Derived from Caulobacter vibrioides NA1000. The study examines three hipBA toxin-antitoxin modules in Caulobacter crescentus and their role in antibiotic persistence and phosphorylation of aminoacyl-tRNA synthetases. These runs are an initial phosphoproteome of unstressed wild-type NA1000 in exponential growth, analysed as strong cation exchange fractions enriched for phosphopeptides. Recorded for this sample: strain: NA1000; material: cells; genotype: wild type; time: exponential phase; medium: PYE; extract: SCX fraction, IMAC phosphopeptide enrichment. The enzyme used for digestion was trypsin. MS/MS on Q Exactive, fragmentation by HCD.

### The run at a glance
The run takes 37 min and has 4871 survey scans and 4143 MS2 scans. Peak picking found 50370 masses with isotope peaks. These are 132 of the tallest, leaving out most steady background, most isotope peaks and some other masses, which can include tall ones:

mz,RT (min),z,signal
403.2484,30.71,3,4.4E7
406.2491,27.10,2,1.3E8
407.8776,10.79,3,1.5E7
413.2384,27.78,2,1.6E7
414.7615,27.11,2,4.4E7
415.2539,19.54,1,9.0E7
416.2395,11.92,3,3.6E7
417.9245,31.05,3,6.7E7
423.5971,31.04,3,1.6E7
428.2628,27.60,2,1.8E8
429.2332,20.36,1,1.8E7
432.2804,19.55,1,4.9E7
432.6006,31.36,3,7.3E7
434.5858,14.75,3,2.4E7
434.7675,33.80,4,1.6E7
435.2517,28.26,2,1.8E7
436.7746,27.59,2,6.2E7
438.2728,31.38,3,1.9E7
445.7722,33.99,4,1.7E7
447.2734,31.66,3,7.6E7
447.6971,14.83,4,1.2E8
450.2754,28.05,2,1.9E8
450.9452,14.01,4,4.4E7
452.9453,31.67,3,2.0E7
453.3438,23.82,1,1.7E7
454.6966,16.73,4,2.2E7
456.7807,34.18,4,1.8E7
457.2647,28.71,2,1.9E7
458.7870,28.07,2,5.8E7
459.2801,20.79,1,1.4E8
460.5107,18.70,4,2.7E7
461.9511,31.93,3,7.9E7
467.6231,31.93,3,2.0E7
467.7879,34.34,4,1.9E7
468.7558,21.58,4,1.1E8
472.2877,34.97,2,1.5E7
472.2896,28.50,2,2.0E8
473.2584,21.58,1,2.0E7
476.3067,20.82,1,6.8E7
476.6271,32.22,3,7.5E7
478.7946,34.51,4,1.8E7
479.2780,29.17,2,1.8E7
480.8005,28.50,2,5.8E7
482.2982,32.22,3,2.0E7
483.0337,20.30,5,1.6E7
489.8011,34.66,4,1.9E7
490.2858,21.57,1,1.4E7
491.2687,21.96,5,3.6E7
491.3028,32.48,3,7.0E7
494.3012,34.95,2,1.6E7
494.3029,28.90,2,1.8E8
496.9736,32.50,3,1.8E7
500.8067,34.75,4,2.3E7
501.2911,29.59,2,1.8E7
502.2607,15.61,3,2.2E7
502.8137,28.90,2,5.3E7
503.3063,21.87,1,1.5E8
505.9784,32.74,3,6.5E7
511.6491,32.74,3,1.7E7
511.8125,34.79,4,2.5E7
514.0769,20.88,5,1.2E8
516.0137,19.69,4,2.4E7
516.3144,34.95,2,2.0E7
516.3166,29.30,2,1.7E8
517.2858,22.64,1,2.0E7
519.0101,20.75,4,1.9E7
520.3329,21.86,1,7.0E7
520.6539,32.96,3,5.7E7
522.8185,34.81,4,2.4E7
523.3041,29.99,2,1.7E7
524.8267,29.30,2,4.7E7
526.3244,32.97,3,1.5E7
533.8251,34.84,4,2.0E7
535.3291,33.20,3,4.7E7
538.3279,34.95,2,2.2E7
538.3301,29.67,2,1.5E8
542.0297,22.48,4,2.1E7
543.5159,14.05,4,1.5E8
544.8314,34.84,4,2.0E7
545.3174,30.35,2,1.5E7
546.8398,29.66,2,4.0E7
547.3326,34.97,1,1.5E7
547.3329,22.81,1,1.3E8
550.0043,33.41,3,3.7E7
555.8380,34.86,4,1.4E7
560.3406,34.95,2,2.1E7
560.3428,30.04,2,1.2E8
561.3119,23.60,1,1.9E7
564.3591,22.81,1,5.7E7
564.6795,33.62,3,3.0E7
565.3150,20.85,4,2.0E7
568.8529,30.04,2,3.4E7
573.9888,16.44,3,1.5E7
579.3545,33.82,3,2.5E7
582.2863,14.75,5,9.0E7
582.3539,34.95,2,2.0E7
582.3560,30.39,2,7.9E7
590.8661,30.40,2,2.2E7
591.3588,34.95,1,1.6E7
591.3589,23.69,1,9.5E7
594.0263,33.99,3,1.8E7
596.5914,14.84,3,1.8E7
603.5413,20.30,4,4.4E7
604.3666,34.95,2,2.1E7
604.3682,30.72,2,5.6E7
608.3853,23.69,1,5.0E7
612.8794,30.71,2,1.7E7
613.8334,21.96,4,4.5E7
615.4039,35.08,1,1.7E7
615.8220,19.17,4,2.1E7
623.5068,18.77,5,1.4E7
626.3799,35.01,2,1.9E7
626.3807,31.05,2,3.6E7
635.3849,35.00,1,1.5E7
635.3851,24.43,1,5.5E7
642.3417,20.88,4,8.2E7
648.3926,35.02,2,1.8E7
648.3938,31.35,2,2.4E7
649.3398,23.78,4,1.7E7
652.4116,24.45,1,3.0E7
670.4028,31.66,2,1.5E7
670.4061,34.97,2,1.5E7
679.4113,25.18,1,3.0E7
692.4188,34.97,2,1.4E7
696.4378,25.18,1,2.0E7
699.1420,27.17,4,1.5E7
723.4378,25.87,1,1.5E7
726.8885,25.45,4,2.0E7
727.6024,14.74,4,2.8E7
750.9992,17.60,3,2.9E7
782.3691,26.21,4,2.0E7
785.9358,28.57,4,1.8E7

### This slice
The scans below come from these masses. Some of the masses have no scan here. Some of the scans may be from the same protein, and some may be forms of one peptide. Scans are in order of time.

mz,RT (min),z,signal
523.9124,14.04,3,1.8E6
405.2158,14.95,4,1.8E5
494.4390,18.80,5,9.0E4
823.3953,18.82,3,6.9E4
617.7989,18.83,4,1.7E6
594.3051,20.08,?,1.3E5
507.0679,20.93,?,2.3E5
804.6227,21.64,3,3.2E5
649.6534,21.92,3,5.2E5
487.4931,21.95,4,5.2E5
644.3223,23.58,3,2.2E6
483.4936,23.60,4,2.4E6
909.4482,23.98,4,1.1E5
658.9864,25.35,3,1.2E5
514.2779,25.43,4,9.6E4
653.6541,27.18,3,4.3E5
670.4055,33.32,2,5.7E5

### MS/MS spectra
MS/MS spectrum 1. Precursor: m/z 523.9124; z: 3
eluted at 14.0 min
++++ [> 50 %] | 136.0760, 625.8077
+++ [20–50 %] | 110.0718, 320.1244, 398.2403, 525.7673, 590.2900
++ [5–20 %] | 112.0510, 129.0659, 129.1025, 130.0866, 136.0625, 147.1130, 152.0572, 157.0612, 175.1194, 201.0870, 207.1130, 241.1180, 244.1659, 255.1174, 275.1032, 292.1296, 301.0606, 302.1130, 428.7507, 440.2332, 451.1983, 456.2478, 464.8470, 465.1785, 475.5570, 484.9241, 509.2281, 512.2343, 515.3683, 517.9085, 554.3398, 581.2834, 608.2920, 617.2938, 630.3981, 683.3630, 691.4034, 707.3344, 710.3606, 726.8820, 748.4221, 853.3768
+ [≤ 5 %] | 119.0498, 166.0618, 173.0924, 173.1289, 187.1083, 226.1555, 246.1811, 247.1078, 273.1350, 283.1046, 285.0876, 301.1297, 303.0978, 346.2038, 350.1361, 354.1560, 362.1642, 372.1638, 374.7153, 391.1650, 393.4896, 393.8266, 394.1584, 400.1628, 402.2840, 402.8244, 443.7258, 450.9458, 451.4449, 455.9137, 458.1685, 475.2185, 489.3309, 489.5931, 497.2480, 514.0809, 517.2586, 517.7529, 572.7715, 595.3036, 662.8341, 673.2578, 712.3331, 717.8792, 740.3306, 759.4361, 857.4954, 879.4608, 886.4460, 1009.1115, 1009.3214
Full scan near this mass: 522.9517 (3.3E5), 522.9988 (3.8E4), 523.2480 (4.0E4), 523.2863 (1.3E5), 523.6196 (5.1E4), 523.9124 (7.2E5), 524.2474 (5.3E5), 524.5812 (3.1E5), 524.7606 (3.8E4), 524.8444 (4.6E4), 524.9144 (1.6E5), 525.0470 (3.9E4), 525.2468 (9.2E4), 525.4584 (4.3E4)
Proposed peptide: [+27.9949]-QYAEGNMGHRPGPK 90%
Source protein: Glutamine synthetase (glnA, A0A0H3C9D7)
Ion assignments: 147.1130: y1 | 244.1659: y2 | 398.2403: y4 | 554.3398: y5 | 691.4034: y6 | 346.2038: y6++ | 748.4221: y7 | 374.7153: y7++ | 879.4608: y8 | 440.2332: y8++ | 525.7673: y10++ | 590.2900: y11++ | 625.8077: y12++ | 707.3344: y13++ | 157.0612: b1 | 320.1244: b2 | 391.1650: b3 | 129.1025: y1-H2O | 130.0866: y1-NH3 | 226.1555: y2-H2O | 517.2586: y10-NH3++ | 581.2834: y11-H2O++ | 617.2938: y12-NH3++ | 302.1130: b2-H2O | 303.0978: b2-NH3 | 673.2578: b6-H2O | 129.0659: a1 | 292.1296: a2 | 517.9085: precursor-H2O+++ | 173.0924: int(AE-CO) | 201.0870: int(AE) | 110.0718: imm. H | 136.0760: imm. Y

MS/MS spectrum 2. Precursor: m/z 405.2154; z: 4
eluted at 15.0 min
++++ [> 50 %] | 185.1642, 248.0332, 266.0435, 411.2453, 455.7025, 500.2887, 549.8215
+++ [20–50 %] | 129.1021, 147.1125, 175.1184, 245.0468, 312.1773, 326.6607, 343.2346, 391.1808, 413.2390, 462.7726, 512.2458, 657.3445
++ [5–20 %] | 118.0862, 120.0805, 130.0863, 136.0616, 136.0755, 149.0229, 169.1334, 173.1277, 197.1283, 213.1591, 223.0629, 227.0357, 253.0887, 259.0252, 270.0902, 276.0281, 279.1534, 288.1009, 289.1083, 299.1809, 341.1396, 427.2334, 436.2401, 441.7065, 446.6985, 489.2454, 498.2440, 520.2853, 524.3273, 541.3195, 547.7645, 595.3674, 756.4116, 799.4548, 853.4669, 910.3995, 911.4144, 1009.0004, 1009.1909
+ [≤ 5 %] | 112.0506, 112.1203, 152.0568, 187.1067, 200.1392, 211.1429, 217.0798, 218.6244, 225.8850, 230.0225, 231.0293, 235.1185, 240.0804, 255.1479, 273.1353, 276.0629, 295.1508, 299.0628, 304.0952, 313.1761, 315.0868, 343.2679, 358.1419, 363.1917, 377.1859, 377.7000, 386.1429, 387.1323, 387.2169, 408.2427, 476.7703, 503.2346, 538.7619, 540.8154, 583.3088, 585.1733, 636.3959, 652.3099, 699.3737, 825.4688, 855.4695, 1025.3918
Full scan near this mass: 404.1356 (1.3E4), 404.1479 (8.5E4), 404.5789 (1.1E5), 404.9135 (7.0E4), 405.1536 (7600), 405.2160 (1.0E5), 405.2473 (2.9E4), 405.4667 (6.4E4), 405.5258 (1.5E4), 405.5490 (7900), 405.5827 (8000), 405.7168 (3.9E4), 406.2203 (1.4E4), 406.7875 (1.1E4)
Proposed peptide: RAAHTDEELAIVHR 99%
Source protein: Tetratricopeptide repeat protein (CCNA_00415, A0A0H3C4J4)
Ion assignments: 175.1184: y1 | 312.1773: y2 | 411.2453: y3 | 524.3273: y4 | 595.3674: y5 | 299.1809: b3 | 436.2401: b4 | 218.6244: b4++ | 652.3099: b6 | 326.6607: b6++ | 391.1808: b7++ | 910.3995: b8 | 455.7025: b8++ | 512.2458: b9++ | 547.7645: b10++ | 295.1508: y2-NH3 | 446.6985: b8-H2O++ | 503.2346: b9-H2O++ | 538.7619: b10-H2O++ | 408.2427: a4

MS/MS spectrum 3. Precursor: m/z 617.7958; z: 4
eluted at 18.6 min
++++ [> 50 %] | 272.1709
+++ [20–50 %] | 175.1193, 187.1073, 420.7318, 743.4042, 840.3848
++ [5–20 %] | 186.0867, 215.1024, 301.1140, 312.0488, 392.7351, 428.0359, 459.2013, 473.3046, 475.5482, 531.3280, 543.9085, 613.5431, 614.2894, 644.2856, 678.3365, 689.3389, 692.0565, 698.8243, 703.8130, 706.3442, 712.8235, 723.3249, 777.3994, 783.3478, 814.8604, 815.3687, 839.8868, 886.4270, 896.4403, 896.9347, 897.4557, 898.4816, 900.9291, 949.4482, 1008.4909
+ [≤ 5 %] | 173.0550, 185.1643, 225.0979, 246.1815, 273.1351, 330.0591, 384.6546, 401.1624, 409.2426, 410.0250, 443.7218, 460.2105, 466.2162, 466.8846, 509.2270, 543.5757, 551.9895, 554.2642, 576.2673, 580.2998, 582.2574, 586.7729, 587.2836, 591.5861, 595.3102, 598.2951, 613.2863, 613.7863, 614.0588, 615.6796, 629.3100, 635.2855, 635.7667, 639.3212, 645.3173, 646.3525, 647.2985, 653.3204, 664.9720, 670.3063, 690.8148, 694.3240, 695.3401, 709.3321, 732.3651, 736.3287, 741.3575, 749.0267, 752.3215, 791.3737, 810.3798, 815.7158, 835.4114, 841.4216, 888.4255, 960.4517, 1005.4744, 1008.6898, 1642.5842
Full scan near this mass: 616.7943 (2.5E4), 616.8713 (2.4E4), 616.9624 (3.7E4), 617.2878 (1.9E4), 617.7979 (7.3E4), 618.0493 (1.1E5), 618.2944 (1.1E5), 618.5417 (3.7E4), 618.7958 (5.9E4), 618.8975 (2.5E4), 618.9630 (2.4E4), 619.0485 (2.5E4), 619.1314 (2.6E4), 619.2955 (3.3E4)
Proposed peptide: HSYAIGGNSDREHFGPPDAIATR 99%
Source protein: Membrane-bound glycosyl hydrolase (CCNA_02633, A0A0H3CA98)
Ion assignments: 175.1193: y1 | 531.3280: y5 | 646.3525: y6 | 743.4042: y7 | 420.7318: y8++ | 1005.4744: y19++ | 225.0979: b2 | 459.2013: b4 | 629.3100: b6 | 644.2856: b12++ | 712.8235: b13++ | 475.5482: b13+++ | 814.8604: b15++ | 543.5757: b15+++ | 670.3063: b19+++ | 554.2642: b5-H2O | 783.3478: b8-NH3 | 635.2855: b12-H2O++ | 635.7667: b12-NH3++ | 703.8130: b13-H2O++ | 613.2863: precursor-H2O++++ | 613.5431: precursor-NH3++++ | 815.3687: b15++ isotope

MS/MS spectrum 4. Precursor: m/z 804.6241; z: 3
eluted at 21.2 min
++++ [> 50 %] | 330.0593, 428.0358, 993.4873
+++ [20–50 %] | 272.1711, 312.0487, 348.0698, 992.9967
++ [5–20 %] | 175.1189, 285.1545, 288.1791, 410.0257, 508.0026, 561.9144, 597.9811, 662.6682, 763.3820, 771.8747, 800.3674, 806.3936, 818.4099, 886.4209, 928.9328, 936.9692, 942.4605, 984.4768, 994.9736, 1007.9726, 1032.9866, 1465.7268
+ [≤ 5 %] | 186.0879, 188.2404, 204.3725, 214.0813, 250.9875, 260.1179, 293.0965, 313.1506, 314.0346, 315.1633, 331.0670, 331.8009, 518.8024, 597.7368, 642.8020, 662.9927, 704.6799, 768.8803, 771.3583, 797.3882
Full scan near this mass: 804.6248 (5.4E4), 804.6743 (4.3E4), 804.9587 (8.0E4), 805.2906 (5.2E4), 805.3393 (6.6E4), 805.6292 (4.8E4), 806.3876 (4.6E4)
Proposed peptide: no confident match

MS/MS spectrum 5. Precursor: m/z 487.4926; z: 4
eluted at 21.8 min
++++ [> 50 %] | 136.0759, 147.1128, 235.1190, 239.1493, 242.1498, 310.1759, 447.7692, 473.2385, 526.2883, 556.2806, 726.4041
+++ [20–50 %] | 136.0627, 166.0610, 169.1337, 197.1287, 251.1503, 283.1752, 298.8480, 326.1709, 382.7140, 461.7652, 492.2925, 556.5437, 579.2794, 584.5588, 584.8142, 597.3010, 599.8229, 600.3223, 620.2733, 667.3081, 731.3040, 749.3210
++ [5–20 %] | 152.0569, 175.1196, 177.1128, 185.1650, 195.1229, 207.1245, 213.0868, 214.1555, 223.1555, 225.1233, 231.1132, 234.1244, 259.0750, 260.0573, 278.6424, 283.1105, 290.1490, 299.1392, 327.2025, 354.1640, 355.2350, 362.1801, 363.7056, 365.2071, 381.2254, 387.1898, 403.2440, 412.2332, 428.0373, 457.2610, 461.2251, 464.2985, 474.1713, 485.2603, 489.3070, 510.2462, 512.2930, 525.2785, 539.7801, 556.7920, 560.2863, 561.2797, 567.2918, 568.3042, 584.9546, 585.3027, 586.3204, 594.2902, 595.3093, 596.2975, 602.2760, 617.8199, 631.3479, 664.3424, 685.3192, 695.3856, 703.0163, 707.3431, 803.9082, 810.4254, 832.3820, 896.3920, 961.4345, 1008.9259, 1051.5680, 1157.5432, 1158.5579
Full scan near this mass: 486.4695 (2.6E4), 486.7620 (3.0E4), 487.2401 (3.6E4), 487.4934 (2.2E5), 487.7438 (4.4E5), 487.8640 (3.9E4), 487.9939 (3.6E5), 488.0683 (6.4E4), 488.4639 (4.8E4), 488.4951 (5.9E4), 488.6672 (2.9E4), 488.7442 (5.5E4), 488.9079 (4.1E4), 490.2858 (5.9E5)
Proposed peptide: LQLHPHPVEFEM[+15.9949]YYK 99%
Source protein: Glutamine synthetase (glnA, A0A0H3C9D7)
Ion assignments: 147.1128: y1 | 310.1759: y2 | 473.2385: y3 | 620.2733: y4 | 749.3210: y5 | 896.3920: y6 | 242.1498: b2 | 355.2350: b3 | 492.2925: b4 | 726.4041: b6 | 363.7056: b6++ | 412.2332: b7++ | 461.7652: b8++ | 1051.5680: b9 | 526.2883: b9++ | 599.8229: b10++ | 664.3424: b11++ | 556.2806: y4-CH4SO | 685.3192: y5-CH4SO | 731.3040: y5-H2O | 832.3820: y6-CH4SO | 961.4345: y7-CH4SO | 1157.5432: y9-CH4SO | 602.2760: y9-H2O++ | 225.1233: b2-NH3 | 214.1555: a2 | 464.2985: a4 | 326.1709: int(PVE) | 474.1713: int(M[+15.9949]YY) | 485.2603: int(LHPH) | 560.2863: int(PHPVE) | 136.0759: imm. Y | 600.3223: b10++ isotope

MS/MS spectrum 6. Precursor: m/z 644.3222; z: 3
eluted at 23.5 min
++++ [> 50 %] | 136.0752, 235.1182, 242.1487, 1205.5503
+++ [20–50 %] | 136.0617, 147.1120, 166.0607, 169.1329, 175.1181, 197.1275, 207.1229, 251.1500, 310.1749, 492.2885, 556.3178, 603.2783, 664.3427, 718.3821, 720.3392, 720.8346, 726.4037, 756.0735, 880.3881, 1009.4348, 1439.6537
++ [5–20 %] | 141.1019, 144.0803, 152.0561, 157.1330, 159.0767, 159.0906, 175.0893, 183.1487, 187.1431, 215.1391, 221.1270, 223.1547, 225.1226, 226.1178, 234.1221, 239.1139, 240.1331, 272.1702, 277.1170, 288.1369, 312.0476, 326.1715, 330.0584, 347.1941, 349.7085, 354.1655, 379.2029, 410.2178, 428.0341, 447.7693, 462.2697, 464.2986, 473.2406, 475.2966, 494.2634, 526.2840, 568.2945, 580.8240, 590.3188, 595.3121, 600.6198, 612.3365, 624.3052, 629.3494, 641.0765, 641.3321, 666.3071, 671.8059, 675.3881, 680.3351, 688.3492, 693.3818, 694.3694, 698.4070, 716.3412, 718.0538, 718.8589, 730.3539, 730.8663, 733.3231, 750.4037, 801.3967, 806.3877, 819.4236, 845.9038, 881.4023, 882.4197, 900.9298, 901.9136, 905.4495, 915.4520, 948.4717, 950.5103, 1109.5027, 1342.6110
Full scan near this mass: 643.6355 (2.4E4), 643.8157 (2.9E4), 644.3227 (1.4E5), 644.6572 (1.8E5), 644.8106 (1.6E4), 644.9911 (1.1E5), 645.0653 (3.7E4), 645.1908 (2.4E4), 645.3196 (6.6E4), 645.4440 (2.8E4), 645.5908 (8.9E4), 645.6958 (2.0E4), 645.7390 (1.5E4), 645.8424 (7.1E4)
Compared with scan 5, this peptide measures about 16.00 Da lighter. Shared peaks include scan 5's b2, b4, b6, b9++, b11++, y1, y2 and y3. Moved by the same mass: scan 5's y5 to 733.3231, y6 to 880.3881.
Proposed peptide: LQLHPHPVEFEMYYK 99%
Source protein: Glutamine synthetase (glnA, A0A0H3C9D7)
Ion assignments: 147.1120: y1 | 310.1749: y2 | 473.2406: y3 | 733.3231: y5 | 880.3881: y6 | 1009.4348: y7 | 1205.5503: y9 | 603.2783: y9++ | 1342.6110: y10 | 671.8059: y10++ | 1439.6537: y11 | 720.3392: y11++ | 242.1487: b2 | 492.2885: b4 | 726.4037: b6 | 526.2840: b9++ | 664.3427: b11++ | 900.9298: y14-NH3++ | 225.1226: b2-NH3 | 464.2986: a4 | 698.4070: a6 | 326.1715: int(PVE) | 136.0752: imm. Y | 720.8346: y11++ isotope

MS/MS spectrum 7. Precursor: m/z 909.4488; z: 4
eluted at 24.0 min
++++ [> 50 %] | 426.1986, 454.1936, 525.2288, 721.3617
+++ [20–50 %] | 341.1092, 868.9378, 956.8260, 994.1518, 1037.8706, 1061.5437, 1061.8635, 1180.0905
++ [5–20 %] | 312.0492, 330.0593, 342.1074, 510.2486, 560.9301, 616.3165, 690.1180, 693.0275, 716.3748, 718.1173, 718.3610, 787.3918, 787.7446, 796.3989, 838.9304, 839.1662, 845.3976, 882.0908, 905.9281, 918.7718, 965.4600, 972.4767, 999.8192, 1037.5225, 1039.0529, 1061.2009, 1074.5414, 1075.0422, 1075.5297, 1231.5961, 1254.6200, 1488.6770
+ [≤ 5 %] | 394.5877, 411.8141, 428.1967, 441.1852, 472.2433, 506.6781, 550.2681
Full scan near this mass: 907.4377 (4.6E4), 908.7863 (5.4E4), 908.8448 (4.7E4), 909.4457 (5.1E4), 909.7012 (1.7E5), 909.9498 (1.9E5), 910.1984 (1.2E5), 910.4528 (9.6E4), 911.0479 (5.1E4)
Proposed peptide: [-17.0265]-QGDGIALEPQHFPDAPNKPQFASTRLDPGQTYR 90%
Source protein: Aldose 1-epimerase (CCNA_01485, A0A0H3C7G5)
Ion assignments: 721.3617: y6 | 868.9378: y15++ | 716.3748: y19+++ | 1180.0905: y21++ | 999.8192: y26+++ | 1037.5225: y27+++ | 1061.2009: y28+++ | 341.1092: b4 | 454.1936: b5 | 525.2288: b6 | 1488.6770: b14 | 550.2681: y4-NH3 | 426.1986: a5 | 510.2486: int(PQHF) | 1061.5437: y28+++ isotope

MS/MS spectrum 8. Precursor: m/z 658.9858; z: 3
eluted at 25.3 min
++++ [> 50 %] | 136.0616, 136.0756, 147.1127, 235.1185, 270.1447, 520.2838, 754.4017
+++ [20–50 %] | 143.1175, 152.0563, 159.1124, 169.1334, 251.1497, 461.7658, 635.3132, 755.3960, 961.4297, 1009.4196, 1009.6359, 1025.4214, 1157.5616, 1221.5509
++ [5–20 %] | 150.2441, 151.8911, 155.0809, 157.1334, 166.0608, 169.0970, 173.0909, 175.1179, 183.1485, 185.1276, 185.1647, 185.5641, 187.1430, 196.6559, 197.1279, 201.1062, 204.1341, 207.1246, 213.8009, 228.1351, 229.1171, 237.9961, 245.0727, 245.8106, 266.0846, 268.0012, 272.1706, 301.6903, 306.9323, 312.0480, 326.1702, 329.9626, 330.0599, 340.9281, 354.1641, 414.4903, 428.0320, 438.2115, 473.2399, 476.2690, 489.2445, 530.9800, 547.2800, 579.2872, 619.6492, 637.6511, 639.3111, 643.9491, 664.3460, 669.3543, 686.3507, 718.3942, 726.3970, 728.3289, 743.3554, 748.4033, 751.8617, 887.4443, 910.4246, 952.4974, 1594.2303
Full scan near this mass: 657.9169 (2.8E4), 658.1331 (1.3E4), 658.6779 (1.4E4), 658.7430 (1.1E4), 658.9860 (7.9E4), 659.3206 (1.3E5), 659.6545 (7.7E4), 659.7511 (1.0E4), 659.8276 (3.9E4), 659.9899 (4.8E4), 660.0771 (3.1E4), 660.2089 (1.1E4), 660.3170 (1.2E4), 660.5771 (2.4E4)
Proposed peptide: [+27.9949]-LQLHPHPVEFEM[+15.9949]YYK 40%
Source protein: Glutamine synthetase (glnA, A0A0H3C9D7), if the peptide is right
Ion assignments: 147.1127: y1 | 473.2399: y3 | 1025.4214: y7 | 1221.5509: y9 | 728.3289: y11++ | 270.1447: b2 | 520.2838: b4 | 754.4017: b6 | 751.8617: b12++ | 961.4297: y7-CH4SO | 743.3554: b12-NH3++ | 637.6511: precursor-CH4SO+++ | 326.1702: int(PVE) | 136.0756: imm. Y

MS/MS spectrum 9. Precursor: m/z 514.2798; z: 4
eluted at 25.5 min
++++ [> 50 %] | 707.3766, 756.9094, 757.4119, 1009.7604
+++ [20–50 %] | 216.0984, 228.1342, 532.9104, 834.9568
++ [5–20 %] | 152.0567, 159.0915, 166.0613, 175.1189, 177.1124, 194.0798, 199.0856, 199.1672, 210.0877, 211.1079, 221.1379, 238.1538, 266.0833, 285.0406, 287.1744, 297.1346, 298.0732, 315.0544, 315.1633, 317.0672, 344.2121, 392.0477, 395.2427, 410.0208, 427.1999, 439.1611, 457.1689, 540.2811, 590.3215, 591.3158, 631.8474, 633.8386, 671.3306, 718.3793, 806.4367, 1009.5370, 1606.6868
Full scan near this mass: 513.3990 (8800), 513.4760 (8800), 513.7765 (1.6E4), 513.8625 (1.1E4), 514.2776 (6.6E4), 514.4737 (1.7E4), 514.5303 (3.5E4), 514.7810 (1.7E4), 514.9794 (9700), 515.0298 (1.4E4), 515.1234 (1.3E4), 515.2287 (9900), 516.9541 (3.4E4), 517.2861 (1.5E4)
Proposed peptide: VQSAGVVFSRPLAMALHDR 98%
Source protein: Transmembrane protein (CCNA_01158, A0A0H3C795)
Ion assignments: 175.1189: y1 | 427.1999: y3 | 540.2811: y4 | 590.3215: y10++ | 633.8386: y11++ | 707.3766: y12++ | 756.9094: y13++ | 806.4367: y14++ | 834.9568: y15++ | 228.1342: b2 | 315.1633: b3 | 211.1079: b2-NH3 | 287.1744: a3 | 216.0984: int(SAG) | 757.4119: y13++ isotope

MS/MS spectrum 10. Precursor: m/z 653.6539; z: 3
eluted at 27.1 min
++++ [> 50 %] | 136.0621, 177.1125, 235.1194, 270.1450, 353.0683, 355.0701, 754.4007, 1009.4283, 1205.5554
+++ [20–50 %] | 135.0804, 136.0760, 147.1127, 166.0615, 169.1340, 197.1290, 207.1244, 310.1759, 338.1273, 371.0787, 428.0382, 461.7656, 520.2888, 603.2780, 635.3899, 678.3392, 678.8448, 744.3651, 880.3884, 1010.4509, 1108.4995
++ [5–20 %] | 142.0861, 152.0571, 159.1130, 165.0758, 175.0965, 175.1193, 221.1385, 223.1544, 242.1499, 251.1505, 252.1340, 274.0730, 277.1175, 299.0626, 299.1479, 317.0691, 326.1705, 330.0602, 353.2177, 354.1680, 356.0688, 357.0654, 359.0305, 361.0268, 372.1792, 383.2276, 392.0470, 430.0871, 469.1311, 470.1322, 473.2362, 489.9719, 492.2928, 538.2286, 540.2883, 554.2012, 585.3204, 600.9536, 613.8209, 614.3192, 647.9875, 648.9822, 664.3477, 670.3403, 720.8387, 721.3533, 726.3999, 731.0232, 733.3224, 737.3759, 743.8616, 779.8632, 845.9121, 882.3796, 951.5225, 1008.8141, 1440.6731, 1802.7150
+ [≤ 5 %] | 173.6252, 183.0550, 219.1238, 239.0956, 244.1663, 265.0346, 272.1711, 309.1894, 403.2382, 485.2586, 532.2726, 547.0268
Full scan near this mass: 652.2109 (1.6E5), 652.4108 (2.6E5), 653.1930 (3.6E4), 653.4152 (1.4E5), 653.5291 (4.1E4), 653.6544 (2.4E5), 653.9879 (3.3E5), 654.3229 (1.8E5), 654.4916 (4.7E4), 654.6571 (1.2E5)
Against scan 6, the neutral mass is about 28.00 Da heavier. Recurring here: scan 6's y1, y2, y3, y5, y6, y7, y9 and y9++. Moved by the same mass, divided by the ion's charge: that scan's b2 to 270.1450, b4 to 520.2888, b6 to 754.4007, b9++ to 540.2883, b11++ to 678.3392.
Proposed peptide: [+27.9949]-LQLHPHPVEFEMYYK 90%
Source protein: Glutamine synthetase (glnA, A0A0H3C9D7)
Ion assignments: 147.1127: y1 | 310.1759: y2 | 473.2362: y3 | 733.3224: y5 | 880.3884: y6 | 1009.4283: y7 | 1108.4995: y8 | 1205.5554: y9 | 603.2780: y9++ | 142.0861: b1 | 270.1450: b2 | 383.2276: b3 | 520.2888: b4 | 754.4007: b6 | 540.2883: b9++ | 613.8209: b10++ | 678.3392: b11++ | 743.8616: b12++ | 779.8632: y12-H2O++ | 252.1340: b2-H2O | 737.3759: b6-NH3 | 242.1499: a2 | 492.2928: a4 | 726.3999: a6 | 326.1705: int(PVE) | 372.1792: int(HPH) | 485.2586: int(LHPH) | 136.0760: imm. Y | 678.8448: b11++ isotope

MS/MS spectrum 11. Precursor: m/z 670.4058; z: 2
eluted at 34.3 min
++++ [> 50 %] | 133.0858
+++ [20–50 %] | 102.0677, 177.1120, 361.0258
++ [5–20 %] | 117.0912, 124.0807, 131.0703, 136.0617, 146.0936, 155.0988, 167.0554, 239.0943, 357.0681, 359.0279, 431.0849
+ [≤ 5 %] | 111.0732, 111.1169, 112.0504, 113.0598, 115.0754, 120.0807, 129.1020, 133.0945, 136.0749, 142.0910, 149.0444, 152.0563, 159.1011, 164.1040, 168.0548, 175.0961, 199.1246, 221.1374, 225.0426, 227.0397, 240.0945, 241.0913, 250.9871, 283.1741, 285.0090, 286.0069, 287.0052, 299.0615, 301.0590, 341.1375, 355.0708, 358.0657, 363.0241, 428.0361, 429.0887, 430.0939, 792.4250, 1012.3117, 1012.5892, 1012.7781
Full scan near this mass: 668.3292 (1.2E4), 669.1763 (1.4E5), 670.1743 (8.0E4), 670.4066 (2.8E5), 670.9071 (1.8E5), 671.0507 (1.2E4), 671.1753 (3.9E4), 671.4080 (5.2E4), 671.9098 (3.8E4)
Proposed peptide: unknown

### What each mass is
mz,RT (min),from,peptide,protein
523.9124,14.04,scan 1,[+27.9949]-QYAEGNMGHRPGPK,glnA
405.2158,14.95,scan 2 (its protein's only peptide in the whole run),RAAHTDEELAIVHR,Tetratricopeptide repeat protein (A0A0H3C4J4) (rests on one peptide)
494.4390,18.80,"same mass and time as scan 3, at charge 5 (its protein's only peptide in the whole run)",HSYAIGGNSDREHFGPPDAIATR,Membrane-bound glycosyl hydrolase (A0A0H3CA98) (rests on one peptide)
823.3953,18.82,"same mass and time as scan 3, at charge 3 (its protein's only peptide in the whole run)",HSYAIGGNSDREHFGPPDAIATR,Membrane-bound glycosyl hydrolase (A0A0H3CA98) (rests on one peptide)
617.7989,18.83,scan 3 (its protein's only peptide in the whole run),HSYAIGGNSDREHFGPPDAIATR,Membrane-bound glycosyl hydrolase (A0A0H3CA98) (rests on one peptide)
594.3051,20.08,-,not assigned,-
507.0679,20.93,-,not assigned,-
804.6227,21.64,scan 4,not assigned,-
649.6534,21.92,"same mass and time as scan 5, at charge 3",LQLHPHPVEFEM[+15.9949]YYK,glnA
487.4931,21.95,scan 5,LQLHPHPVEFEM[+15.9949]YYK,glnA
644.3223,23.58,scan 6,LQLHPHPVEFEMYYK,glnA
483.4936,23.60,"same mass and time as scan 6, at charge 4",LQLHPHPVEFEMYYK,glnA
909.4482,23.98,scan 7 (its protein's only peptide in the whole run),[-17.0265]-QGDGIALEPQHFPDAPNKPQFASTRLDPGQTYR,Aldose 1-epimerase (A0A0H3C7G5) (rests on one peptide)
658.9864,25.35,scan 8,[+27.9949]-LQLHPHPVEFEM[+15.9949]YYK (only a guess),"glnA, if the peptide is right"
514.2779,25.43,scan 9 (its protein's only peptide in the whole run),VQSAGVVFSRPLAMALHDR,Transmembrane protein (A0A0H3C795) (rests on one peptide)
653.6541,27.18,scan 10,[+27.9949]-LQLHPHPVEFEMYYK,glnA
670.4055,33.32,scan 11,not assigned,-

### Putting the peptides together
- Scans 1, 5, 6 and 10: 2 peptides of Glutamine synthetase (glnA, A0A0H3C9D7). These scans cover residues 165-178 and 454-468 of its 469 residues. Scan 8 may belong here too.